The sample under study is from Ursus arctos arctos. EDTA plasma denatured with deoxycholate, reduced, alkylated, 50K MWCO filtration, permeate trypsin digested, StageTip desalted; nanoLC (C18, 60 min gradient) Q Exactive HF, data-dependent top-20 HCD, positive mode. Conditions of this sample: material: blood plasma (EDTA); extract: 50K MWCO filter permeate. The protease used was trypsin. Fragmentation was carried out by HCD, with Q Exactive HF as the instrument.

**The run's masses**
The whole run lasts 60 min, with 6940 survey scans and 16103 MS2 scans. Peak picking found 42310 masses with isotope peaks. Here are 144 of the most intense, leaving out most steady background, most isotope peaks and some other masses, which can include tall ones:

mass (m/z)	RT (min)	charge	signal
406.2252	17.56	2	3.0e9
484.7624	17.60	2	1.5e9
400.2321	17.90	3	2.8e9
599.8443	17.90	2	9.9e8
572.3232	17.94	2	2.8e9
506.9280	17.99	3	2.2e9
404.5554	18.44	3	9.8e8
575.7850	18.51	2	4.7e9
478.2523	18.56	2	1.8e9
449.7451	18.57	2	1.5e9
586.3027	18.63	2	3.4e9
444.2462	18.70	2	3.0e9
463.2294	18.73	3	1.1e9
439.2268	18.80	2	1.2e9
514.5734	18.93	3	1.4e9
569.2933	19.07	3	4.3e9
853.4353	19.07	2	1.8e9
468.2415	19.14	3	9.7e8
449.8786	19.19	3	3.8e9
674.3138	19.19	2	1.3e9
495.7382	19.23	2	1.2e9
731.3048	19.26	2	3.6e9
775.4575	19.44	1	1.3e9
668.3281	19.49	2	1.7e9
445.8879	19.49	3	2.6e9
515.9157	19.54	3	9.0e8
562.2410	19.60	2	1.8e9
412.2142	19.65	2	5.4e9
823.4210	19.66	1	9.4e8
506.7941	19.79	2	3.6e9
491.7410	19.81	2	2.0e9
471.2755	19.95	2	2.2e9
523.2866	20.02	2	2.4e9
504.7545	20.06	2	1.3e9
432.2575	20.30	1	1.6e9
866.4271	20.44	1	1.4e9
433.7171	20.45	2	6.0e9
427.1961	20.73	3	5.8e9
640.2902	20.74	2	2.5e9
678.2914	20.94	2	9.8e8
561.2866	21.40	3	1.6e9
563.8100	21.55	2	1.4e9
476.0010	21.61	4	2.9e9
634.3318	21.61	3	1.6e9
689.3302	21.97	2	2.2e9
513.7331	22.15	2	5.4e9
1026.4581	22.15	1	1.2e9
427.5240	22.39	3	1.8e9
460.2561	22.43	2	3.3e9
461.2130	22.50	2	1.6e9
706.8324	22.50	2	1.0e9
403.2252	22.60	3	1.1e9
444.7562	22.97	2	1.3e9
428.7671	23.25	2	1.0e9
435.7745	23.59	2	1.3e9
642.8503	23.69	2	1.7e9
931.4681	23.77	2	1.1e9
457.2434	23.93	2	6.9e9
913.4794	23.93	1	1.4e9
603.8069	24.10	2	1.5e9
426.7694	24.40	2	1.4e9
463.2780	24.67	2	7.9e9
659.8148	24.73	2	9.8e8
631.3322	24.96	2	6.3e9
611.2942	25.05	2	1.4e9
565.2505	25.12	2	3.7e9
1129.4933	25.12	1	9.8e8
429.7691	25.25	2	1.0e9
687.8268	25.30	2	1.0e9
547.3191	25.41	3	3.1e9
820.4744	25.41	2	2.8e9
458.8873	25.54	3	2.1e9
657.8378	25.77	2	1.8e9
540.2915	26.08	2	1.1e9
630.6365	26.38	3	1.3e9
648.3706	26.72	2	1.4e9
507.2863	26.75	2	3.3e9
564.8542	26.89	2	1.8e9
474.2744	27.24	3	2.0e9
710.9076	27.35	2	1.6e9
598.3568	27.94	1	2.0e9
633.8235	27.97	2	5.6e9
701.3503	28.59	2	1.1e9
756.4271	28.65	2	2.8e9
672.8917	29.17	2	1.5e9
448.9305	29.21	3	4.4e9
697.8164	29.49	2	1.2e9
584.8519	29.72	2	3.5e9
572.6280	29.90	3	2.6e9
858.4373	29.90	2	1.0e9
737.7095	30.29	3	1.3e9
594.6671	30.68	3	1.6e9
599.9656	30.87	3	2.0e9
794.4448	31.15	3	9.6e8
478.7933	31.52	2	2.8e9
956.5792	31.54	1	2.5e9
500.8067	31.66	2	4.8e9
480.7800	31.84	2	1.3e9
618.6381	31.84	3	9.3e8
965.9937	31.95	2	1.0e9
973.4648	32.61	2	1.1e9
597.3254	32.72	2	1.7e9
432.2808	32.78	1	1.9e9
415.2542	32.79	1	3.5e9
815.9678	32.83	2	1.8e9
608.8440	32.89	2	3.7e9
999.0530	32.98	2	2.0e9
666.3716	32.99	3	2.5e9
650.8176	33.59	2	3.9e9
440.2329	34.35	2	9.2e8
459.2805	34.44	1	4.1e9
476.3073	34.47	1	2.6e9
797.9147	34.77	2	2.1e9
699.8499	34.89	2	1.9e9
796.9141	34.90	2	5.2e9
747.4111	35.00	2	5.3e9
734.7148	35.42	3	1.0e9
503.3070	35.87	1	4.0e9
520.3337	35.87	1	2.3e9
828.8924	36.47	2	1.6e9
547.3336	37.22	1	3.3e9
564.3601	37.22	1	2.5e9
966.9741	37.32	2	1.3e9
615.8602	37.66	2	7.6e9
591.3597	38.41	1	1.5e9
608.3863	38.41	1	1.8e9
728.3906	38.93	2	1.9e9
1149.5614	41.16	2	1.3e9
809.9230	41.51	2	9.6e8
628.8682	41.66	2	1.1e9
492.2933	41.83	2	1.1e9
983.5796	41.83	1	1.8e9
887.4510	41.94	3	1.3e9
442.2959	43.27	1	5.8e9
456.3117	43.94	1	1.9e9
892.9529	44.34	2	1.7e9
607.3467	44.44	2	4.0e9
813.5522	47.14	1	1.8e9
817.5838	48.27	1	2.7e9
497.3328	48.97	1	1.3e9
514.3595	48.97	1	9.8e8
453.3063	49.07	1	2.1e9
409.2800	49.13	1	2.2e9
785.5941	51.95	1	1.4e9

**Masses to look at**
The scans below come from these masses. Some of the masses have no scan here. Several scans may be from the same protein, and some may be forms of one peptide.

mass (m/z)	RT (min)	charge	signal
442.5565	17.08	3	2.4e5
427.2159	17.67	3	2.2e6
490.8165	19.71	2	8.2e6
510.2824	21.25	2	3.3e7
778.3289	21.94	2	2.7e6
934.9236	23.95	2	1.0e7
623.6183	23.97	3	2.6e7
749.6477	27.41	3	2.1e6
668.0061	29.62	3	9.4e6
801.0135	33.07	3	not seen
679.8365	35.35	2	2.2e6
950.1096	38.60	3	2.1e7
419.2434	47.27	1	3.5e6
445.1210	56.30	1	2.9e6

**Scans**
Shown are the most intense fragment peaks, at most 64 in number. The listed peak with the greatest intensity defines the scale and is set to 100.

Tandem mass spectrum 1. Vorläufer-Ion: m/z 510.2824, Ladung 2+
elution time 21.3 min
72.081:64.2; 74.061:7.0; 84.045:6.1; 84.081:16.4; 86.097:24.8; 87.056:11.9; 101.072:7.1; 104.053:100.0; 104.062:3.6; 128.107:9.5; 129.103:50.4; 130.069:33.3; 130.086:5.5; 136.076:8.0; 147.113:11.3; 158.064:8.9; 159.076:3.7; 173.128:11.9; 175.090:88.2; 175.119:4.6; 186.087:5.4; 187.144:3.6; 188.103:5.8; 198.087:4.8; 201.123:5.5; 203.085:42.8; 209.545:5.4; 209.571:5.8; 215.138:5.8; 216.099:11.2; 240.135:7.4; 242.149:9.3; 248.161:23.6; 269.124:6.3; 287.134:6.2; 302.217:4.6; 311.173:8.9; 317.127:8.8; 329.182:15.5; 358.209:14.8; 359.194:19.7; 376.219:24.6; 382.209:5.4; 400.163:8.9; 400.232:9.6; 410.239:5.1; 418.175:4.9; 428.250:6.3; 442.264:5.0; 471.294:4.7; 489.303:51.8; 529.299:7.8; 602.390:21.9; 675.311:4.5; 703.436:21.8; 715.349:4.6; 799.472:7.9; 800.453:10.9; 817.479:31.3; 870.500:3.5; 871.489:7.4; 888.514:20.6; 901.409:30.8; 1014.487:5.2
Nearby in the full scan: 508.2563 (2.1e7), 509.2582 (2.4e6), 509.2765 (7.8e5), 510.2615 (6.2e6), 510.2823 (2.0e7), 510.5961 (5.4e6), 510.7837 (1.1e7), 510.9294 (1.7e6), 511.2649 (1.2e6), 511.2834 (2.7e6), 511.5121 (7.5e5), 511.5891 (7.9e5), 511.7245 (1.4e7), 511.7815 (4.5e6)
Peptide matches:
* MANTIIQTK: 99%
From: Inter-alpha-trypsin inhibitor heavy chain 2 (ITIH2, A0A452R691, Ursus americanus)
Fragment annotation: 147.113: y_1, 248.161: y_2, 376.219: y_3, 489.303: y_4, 602.390: y_5, 703.436: y_6, 817.479: y_7, 888.514: y_8, 203.085: b_2, 317.127: b_3, 418.175: b_4, 129.103: y_1-18, 130.086: y_1-17, 358.209: y_3-18, 359.194: y_3-17, 471.294: y_4-18, 799.472: y_7-18, 800.453: y_7-17, 870.500: y_8-18, 871.489: y_8-17, 400.163: b_4-18, 175.090: a_2, 186.087: int(AN), 187.144: int(TI-28), 188.103: int(NT-28), 198.087: int(NT-18), 215.138: int(TI), 216.099: int(NT), 242.149: int(IQ), 269.124: int(ANT-18), 287.134: int(ANT), 311.173: int(NTI-18), 329.182: int(NTI), 442.264: int(NTII), 74.061: imm(T), 84.045: imm(Q-17), 84.081: imm(K-17), 86.097: imm(L/I), 87.056: imm(N), 101.072: imm(Q), 104.053: imm(M)

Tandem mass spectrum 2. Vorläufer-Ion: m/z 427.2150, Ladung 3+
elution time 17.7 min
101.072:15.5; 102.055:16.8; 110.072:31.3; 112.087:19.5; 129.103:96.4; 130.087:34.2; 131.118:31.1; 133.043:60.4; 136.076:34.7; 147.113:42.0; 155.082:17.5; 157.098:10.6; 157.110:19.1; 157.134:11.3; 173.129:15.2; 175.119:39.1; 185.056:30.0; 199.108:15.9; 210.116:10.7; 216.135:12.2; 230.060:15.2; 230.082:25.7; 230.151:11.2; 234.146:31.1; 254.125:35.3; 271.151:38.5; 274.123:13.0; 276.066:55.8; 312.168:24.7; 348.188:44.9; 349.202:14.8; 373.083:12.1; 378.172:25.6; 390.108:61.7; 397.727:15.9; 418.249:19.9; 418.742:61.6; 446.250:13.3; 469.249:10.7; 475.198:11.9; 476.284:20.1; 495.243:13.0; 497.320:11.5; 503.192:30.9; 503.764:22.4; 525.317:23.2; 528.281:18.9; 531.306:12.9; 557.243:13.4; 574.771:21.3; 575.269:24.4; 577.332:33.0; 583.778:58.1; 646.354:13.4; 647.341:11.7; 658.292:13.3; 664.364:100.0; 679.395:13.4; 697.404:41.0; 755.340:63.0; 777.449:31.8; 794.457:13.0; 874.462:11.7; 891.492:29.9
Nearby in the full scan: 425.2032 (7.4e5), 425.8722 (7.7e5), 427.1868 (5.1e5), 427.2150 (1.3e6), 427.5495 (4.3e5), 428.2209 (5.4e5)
Peptide matches:
* IC(+57.02)DNLSTKNSK: 65%
* LC(+57.02)DNLSTKNSK: 35%
From: Vitamin D-binding protein (GC, A0A452TH18, Ursus maritimus)
Fragment annotation for the first candidate: 147.113: y_1, 234.146: y_2, 348.188: y_3, 476.284: y_4, 577.332: y_5, 664.364: y_6, 777.449: y_7, 891.492: y_8, 446.250: y_8^2, 503.764: y_9^2, 583.778: y_10^2, 274.123: b_2, 503.192: b_4, 129.103: y_1-18, 130.087: y_1-17, 216.135: y_2-18, 646.354: y_6-18, 647.341: y_6-17, 874.462: y_8-17, 574.771: y_10-18^2, 575.269: y_10-17^2, 475.198: a_4, 390.108: int(C(+57.02)DN), 133.043: imm(C(cam))

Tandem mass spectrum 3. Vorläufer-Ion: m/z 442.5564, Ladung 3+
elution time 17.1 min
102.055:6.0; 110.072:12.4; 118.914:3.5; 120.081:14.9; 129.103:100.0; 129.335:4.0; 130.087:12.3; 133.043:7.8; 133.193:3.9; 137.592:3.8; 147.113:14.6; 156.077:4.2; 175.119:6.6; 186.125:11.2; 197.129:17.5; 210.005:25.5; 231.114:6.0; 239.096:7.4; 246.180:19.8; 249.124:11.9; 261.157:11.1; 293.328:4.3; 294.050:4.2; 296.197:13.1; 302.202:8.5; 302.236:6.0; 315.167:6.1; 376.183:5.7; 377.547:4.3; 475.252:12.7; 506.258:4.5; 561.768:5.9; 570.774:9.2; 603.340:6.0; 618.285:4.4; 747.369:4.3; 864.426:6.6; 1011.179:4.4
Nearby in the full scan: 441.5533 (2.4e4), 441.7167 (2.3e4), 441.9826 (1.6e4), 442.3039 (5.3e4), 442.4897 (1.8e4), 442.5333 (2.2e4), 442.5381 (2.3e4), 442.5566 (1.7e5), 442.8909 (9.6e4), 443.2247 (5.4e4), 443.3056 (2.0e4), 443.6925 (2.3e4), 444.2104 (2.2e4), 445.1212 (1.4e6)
Peptide matches:
* GKEFTC(+57.02)KVN(+0.98)NK: 85%
* GKEFTC(+57.02)KVNN(+0.98)K: 10%
From: Ig-like domain-containing protein (A0A452RR23, Ursus americanus)
Fragment annotation for the first candidate: 147.113: y_1, 261.157: y_2, 376.183: y_3, 475.252: y_4, 864.426: y_7, 570.774: y_9^2, 186.125: b_2, 315.167: b_3, 129.103: y_1-18, 130.087: y_1-17, 561.768: y_9-18^2, 102.055: imm(E), 120.081: imm(F), 133.043: imm(C(cam))

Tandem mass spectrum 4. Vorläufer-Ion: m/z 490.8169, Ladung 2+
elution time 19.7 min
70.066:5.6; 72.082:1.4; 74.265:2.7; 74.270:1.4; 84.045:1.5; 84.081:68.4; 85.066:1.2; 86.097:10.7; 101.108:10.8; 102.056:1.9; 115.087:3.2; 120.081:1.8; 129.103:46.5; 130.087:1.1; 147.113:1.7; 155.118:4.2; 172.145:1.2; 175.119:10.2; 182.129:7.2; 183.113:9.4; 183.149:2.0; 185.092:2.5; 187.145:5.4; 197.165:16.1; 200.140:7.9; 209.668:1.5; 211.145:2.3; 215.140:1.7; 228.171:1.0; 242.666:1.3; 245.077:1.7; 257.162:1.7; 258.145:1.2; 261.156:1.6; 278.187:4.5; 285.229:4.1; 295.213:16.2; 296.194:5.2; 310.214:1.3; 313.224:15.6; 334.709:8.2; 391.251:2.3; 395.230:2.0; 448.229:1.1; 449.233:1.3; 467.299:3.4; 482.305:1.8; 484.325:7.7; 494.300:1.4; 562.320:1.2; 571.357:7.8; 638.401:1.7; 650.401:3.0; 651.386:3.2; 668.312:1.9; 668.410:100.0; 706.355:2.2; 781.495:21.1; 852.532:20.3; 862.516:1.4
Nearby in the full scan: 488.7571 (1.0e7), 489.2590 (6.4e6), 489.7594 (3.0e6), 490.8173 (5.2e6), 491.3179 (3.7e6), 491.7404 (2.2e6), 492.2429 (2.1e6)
Peptide matches:
* KALPSPIVR: 99%
From: Ig-like domain-containing protein (A0A452RR23, Ursus americanus)
Fragment annotation: 175.119: y_1, 484.325: y_4, 242.666: y_4^2, 571.357: y_5, 668.410: y_6, 334.709: y_6^2, 781.495: y_7, 391.251: y_7^2, 852.532: y_8, 200.140: b_2, 313.224: b_3, 257.162: y_2-17, 467.299: y_4-17, 650.401: y_6-18, 651.386: y_6-17, 182.129: b_2-18, 183.113: b_2-17, 295.213: b_3-18, 296.194: b_3-17, 101.108: a_1, 172.145: a_2, 285.229: a_3, 482.305: precursor-17^2, 183.149: int(LP-28), 185.092: int(PS), 211.145: int(LP), 310.214: int(PIV), 395.230: int(LPSP), 494.300: int(PSPIV), 70.066: imm(P), 72.082: imm(V), 84.081: imm(K-17), 86.097: imm(L/I)

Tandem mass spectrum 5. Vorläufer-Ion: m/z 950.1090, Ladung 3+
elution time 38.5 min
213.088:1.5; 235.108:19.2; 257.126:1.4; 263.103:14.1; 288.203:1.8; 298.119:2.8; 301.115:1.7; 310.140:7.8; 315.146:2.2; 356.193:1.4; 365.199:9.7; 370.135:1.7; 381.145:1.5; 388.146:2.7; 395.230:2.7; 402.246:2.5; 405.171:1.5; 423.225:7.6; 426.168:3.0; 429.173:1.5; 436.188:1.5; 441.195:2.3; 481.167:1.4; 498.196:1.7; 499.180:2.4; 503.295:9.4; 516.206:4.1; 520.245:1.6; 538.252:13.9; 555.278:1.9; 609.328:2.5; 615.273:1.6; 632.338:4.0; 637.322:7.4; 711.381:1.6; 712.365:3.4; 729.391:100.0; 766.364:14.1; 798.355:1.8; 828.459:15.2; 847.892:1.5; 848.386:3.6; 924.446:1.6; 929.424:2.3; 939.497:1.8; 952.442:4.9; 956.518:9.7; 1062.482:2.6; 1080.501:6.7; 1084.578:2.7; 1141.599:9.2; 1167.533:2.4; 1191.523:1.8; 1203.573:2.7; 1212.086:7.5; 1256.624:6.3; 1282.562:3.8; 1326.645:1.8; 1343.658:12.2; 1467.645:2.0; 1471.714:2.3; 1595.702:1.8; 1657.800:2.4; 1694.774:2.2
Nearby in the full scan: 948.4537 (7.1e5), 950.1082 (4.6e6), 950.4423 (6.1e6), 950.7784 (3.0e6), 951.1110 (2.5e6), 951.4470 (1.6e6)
Peptide matches:
* DFYPPDIDVEWQSN(+0.98)GQQVPETNIR: 99%
From: Ig-like domain-containing protein (A0A452RR23, Ursus americanus)
Fragment annotation: 288.203: y_2, 402.246: y_3, 503.295: y_4, 632.338: y_5, 729.391: y_6, 365.199: y_6^2, 828.459: y_7, 956.518: y_8, 1084.578: y_9, 1141.599: y_10, 1256.624: y_11, 1343.658: y_12, 1471.714: y_13, 1657.800: y_14, 1212.086: y_21^2, 263.103: b_2, 426.168: b_3, 848.386: b_7, 1062.482: b_9, 1191.523: b_10, 711.381: y_6-18, 712.365: y_6-17, 356.193: y_6-18^2, 939.497: y_8-17, 1203.573: y_21-17^2, 235.108: a_2, 213.088: int(PD), 257.126: int(QQ), 301.115: int(N(+0.98)GQ), 310.140: int(PPD), 315.146: int(WQ), 388.146: int(QSN(+0.98)G), 423.225: int(PPDI), 429.173: int(N(+0.98)GQQ), 538.252: int(PPDID), 555.278: int(PETNI), 637.322: int(PPDIDV)

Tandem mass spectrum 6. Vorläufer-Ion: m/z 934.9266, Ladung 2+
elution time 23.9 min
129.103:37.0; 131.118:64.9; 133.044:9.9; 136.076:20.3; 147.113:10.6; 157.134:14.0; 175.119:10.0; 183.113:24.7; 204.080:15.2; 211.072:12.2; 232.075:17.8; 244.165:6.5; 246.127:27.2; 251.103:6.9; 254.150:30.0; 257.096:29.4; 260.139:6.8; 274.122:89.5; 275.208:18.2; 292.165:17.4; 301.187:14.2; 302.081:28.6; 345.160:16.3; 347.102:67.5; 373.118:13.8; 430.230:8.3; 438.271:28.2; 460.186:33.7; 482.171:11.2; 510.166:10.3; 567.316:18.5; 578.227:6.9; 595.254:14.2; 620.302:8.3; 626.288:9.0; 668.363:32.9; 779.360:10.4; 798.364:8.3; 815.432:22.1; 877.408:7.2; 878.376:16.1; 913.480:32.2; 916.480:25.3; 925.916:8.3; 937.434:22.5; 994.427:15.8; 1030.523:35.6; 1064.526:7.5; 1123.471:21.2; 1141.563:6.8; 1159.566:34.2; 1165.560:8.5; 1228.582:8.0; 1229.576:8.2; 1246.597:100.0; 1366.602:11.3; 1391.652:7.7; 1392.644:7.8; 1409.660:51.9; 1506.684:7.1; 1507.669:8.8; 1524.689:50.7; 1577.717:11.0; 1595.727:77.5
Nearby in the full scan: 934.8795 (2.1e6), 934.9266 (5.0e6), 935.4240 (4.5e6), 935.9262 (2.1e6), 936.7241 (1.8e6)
Peptide matches:
* LC(+57.02)ADYSENTFTEYKK: 99%
From: Vitamin D-binding protein (GC, A0A452TH18, Ursus maritimus)
Fragment annotation: 147.113: y_1, 275.208: y_2, 438.271: y_3, 567.316: y_4, 668.363: y_5, 815.432: y_6, 916.480: y_7, 1030.523: y_8, 1159.566: y_9, 1246.597: y_10, 1409.660: y_11, 1524.689: y_12, 1595.727: y_13, 798.364: y_13^2, 878.376: y_14^2, 274.122: b_2, 345.160: b_3, 460.186: b_4, 129.103: y_1-18, 1141.563: y_9-18, 1228.582: y_10-18, 1229.576: y_10-17, 1391.652: y_11-18, 1392.644: y_11-17, 1506.684: y_12-18, 1507.669: y_12-17, 1577.717: y_13-18, 246.127: a_2, 925.916: precursor-18^2, 204.080: int(C(+57.02)A-28), 232.075: int(C(+57.02)A), 251.103: int(YS), 292.165: int(YK), 347.102: int(C(+57.02)AD), 510.166: int(C(+57.02)ADY), 133.044: imm(C(cam)), 136.076: imm(Y)

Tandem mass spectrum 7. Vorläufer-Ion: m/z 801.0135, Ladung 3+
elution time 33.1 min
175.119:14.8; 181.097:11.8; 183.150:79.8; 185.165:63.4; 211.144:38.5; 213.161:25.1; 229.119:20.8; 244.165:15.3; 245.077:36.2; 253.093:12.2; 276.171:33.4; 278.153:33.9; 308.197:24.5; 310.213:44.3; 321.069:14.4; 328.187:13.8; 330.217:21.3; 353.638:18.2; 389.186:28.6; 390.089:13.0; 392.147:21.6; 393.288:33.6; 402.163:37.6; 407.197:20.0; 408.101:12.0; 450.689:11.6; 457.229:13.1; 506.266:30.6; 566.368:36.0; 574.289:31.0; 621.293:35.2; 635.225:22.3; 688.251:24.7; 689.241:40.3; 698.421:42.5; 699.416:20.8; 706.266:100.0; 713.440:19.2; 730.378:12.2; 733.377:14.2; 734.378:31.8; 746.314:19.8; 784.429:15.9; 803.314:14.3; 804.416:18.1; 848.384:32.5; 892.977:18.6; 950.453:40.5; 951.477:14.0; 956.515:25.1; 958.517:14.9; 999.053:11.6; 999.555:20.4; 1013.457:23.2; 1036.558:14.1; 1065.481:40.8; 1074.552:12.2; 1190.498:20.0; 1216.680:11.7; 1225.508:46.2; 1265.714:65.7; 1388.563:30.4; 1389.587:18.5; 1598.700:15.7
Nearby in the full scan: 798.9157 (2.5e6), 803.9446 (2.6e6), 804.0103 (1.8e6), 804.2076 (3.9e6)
Peptide matches:
* C(+57.02)C(+57.02)SINAPPLYC(+57.02)DSEIDVEMK: 99%
From: Vitamin D-binding protein (GC, A0A452TH18, Ursus maritimus)
Fragment annotation: 278.153: y_2, 407.197: y_3, 506.266: y_4, 621.293: y_5, 734.378: y_6, 950.453: y_8, 1065.481: y_9, 1225.508: y_10, 1388.563: y_11, 1598.700: y_13, 848.384: y_14^2, 321.069: b_2, 408.101: b_3, 635.225: b_5, 706.266: b_6, 803.314: b_7, 1013.457: b_9, 389.186: y_3-18, 390.089: b_3-18, 688.251: b_6-18, 689.241: b_6-17, 308.197: int(PPL), 328.187: int(IDV), 457.229: int(EIDV), 746.314: int(PPLYC(+57.02)D)

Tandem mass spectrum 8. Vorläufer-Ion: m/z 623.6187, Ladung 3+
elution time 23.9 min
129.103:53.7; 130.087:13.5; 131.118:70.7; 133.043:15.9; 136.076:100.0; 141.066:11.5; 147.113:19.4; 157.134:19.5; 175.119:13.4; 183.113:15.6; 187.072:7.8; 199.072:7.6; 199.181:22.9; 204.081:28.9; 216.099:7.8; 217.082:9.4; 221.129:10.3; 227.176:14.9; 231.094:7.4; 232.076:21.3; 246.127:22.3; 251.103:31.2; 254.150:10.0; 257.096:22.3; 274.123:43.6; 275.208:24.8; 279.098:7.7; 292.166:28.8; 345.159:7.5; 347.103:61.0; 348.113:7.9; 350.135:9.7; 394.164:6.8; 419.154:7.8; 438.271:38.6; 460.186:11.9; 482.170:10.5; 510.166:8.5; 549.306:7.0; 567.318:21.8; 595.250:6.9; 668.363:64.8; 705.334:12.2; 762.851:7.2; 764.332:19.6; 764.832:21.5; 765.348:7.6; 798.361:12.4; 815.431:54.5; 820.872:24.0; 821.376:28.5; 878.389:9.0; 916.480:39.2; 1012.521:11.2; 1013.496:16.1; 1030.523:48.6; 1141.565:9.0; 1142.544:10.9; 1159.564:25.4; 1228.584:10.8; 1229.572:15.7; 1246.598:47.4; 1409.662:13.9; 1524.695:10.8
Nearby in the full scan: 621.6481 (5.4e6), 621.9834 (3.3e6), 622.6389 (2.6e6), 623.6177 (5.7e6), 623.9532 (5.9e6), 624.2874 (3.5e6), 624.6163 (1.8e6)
Same neutral mass as scan 6, at another charge and at about the same time. Recurring here: that scan's y_7, y_8, y_9, y_10, y_11, y_12, y_13^2 and y_14^2.
Peptide matches:
* LC(+57.02)ADYSENTFTEYKK: 99%
From: Vitamin D-binding protein (GC, A0A452TH18, Ursus maritimus)
Fragment annotation: 147.113: y_1, 275.208: y_2, 438.271: y_3, 567.318: y_4, 668.363: y_5, 815.431: y_6, 916.480: y_7, 1030.523: y_8, 1159.564: y_9, 1246.598: y_10, 1409.662: y_11, 705.334: y_11^2, 1524.695: y_12, 762.851: y_12^2, 798.361: y_13^2, 878.389: y_14^2, 274.123: b_2, 345.159: b_3, 460.186: b_4, 129.103: y_1-18, 130.087: y_1-17, 549.306: y_4-18, 1012.521: y_8-18, 1013.496: y_8-17, 1141.565: y_9-18, 1142.544: y_9-17, 1228.584: y_10-18, 1229.572: y_10-17, 246.127: a_2, 187.072: int(AD), 199.072: int(SE-18), 204.081: int(C(+57.02)A-28), 216.099: int(NT), 217.082: int(SE), 232.076: int(C(+57.02)A), 251.103: int(YS), 279.098: int(DY), 292.166: int(YK), 347.103: int(C(+57.02)AD), 350.135: int(ADY), 394.164: int(TEY), 510.166: int(C(+57.02)ADY), 133.043: imm(C(cam)), 136.076: imm(Y)

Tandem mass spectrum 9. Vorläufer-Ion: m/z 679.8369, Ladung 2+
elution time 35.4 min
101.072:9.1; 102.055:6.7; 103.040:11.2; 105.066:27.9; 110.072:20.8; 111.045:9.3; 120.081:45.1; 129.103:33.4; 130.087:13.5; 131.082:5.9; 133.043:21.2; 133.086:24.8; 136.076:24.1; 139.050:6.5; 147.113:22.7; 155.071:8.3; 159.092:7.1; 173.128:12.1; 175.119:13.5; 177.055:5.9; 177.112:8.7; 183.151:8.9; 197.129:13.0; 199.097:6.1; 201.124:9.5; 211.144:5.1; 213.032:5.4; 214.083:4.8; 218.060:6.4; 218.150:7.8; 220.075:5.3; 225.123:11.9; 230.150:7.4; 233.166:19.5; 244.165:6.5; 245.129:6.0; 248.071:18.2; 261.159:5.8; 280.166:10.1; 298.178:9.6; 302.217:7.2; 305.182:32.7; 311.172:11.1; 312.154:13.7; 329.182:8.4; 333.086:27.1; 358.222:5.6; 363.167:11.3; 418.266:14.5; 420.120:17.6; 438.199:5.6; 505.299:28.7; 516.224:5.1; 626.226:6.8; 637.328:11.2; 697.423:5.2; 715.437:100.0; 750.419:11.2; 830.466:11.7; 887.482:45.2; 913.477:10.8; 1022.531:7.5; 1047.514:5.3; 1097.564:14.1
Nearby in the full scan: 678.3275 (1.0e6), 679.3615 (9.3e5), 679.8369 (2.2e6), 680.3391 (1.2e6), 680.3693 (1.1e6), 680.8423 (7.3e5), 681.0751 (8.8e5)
Peptide matches:
* (-17.03)-QLSC(+57.02)GDPLSLSAK: 99%
From: CD5 antigen-like (CD5L, A0A384CWW9, Ursus maritimus)
Fragment annotation: 147.113: y_1, 218.150: y_2, 305.182: y_3, 418.266: y_4, 505.299: y_5, 715.437: y_7, 358.222: y_7^2, 830.466: y_8, 887.482: y_9, 1047.514: y_10, 225.123: b_2, 312.154: b_3, 129.103: y_1-18, 130.087: y_1-17, 201.124: y_2-17, 697.423: y_7-18, 626.226: b_6-18, 197.129: a_2, 280.166: int(PLS-18), 298.178: int(PLS), 333.086: int(C(+57.02)GD), 420.120: int(SC(+57.02)GD), 101.072: imm(Q), 133.043: imm(C(cam))

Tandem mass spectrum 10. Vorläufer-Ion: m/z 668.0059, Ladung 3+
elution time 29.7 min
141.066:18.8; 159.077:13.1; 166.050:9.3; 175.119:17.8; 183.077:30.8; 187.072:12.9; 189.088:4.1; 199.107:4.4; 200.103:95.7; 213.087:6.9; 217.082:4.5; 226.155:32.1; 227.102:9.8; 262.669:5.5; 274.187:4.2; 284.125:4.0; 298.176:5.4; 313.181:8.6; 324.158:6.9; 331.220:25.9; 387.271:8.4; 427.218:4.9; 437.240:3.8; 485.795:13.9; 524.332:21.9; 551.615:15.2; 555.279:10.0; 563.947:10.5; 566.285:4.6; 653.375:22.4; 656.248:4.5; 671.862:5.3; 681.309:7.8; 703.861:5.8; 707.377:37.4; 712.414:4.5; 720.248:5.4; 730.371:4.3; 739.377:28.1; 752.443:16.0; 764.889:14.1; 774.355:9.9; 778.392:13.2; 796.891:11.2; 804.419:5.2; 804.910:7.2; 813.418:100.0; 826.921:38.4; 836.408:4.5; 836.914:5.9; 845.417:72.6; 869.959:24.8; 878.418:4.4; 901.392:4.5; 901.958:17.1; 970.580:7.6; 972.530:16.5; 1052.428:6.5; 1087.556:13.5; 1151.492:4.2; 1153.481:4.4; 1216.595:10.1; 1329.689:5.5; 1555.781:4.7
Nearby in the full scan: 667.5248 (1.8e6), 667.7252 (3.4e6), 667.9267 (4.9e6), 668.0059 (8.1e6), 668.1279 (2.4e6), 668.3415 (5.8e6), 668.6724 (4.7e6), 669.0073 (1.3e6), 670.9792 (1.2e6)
Peptide matches:
* AQLPDASSM(+15.99)DLQGLIDRR: 90%
From: Vitamin D-binding protein (GC, A0A452TH18, Ursus maritimus)
Fragment annotation: 175.119: y_1, 331.220: y_2, 970.580: y_8, 485.795: y_8^2, 703.861: y_12^2, 739.377: y_13^2, 796.891: y_14^2, 845.417: y_15^2, 563.947: y_15^3, 901.958: y_16^2, 200.103: b_2, 712.414: y_6-17, 671.862: y_12-64^2, 707.377: y_13-64^2, 730.371: y_13-18^2, 764.889: y_14-64^2, 813.418: y_15-64^2, 836.408: y_15-18^2, 869.959: y_16-64^2, 183.077: b_2-17, 284.125: int(PDA), 836.914: y_15-18^2 isotope

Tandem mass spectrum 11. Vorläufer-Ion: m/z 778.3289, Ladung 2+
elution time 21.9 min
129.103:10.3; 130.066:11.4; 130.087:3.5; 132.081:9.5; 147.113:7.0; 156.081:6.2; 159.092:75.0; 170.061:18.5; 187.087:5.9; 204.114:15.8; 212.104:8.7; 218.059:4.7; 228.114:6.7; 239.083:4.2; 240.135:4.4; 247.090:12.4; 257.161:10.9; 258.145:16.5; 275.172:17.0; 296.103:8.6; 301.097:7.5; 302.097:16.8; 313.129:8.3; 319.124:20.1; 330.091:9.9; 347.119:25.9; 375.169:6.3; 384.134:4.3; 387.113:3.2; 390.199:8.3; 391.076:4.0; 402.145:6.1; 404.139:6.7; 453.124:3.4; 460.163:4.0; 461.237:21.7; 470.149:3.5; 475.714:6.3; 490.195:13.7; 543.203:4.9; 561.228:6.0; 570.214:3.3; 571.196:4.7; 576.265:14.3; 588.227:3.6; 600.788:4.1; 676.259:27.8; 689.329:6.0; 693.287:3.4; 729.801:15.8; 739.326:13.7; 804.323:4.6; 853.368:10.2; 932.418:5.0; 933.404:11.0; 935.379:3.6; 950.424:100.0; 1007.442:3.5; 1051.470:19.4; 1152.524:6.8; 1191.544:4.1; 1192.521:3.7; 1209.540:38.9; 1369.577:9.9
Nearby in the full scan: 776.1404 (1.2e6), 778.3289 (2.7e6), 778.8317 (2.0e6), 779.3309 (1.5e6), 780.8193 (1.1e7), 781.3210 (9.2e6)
Peptide matches:
* WC(+57.02)GTTPNYDADQK: 99%
From: Fibronectin (FN1, A0A452SIQ8, Ursus americanus)
Fragment annotation: 147.113: y_1, 275.172: y_2, 390.199: y_3, 461.237: y_4, 576.265: y_5, 739.326: y_6, 853.368: y_7, 950.424: y_8, 475.714: y_8^2, 1051.470: y_9, 1152.524: y_10, 1209.540: y_11, 1369.577: y_12, 347.119: b_2, 404.139: b_3, 129.103: y_1-18, 130.087: y_1-17, 257.161: y_2-18, 258.145: y_2-17, 932.418: y_8-18, 933.404: y_8-17, 1192.521: y_11-17, 588.227: b_5-18, 319.124: a_2, 212.104: int(PN), 218.059: int(C(+57.02)G), 302.097: int(DAD), 375.169: int(PNY), 490.195: int(PNYD), 561.228: int(PNYDA), 676.259: int(PNYDAD), 159.092: imm(W)

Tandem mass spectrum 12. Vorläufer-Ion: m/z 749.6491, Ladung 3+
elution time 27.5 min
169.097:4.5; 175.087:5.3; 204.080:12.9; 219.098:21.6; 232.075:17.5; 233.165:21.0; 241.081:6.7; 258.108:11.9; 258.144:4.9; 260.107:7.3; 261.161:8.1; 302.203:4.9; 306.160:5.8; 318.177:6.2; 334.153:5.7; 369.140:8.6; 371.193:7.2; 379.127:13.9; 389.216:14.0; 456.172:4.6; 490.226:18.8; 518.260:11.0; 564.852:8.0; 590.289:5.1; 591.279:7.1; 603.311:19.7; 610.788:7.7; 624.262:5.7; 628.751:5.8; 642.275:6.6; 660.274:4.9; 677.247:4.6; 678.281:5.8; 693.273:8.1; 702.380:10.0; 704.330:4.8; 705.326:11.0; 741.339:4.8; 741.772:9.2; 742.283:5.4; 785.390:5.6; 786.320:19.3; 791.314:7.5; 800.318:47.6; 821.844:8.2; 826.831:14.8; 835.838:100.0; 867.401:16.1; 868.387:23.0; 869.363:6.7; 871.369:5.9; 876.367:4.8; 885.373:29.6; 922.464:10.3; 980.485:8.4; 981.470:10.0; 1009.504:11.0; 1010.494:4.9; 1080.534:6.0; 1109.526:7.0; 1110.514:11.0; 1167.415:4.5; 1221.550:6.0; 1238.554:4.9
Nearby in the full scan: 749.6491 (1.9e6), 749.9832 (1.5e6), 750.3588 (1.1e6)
Peptide matches:
* FWGQHDC(+57.02)SHTEDVAVVC(+57.02)AE: 90%
From: CD5 antigen-like (CD5L, A0A384CWW9, Ursus maritimus)
Fragment annotation: 219.098: y_2, 379.127: y_3, 334.153: b_2, 628.751: b_10^2, 693.273: b_11^2, 800.318: b_13^2, 835.838: b_14^2, 885.373: b_15^2, 741.772: b_12-18^2, 791.314: b_13-18^2, 826.831: b_14-18^2, 876.367: b_15-18^2, 306.160: a_2

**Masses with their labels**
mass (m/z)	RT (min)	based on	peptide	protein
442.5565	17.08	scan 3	GKEFTC(+57.02)KVN(+0.98)NK (site uncertain)	Ig-like domain-containing protein (A0A452RR23)
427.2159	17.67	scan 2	IC(+57.02)DNLSTKNSK (I or L uncertain)	Vitamin D-binding protein (A0A452TH18)
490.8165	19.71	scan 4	KALPSPIVR	Ig-like domain-containing protein (A0A452RR23)
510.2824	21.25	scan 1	MANTIIQTK	ITIH2
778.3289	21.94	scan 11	WC(+57.02)GTTPNYDADQK	FN1
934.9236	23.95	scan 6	LC(+57.02)ADYSENTFTEYKK	Vitamin D-binding protein (A0A452TH18)
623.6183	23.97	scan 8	LC(+57.02)ADYSENTFTEYKK	Vitamin D-binding protein (A0A452TH18)
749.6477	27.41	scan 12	FWGQHDC(+57.02)SHTEDVAVVC(+57.02)AE	CD5L
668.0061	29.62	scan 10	AQLPDASSM(+15.99)DLQGLIDRR	Vitamin D-binding protein (A0A452TH18)
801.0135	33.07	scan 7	C(+57.02)C(+57.02)SINAPPLYC(+57.02)DSEIDVEMK	Vitamin D-binding protein (A0A452TH18)
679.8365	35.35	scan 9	(-17.03)-QLSC(+57.02)GDPLSLSAK	CD5L
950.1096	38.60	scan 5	DFYPPDIDVEWQSN(+0.98)GQQVPETNIR	Ig-like domain-containing protein (A0A452RR23)
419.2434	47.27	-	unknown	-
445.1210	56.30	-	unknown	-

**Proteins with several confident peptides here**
- Scans 2, 6, 7, 8 and 10: 4 peptides of Vitamin D-binding protein (GC, A0A452TH18, Ursus maritimus). These scans cover residues 372-382, 493-507, 515-532 and 539-558 of its 561 residues.
- Scans 3, 4 and 5: 3 peptides of Ig-like domain-containing protein (A0A452RR23, Ursus americanus). These scans cover residues 216-234 and 271-294 of its 396 residues.
- Scans 9 and 12: 2 peptides of CD5 antigen-like (CD5L, A0A384CWW9, Ursus maritimus). These scans cover residues 309-321 and 354-372 of its 372 residues.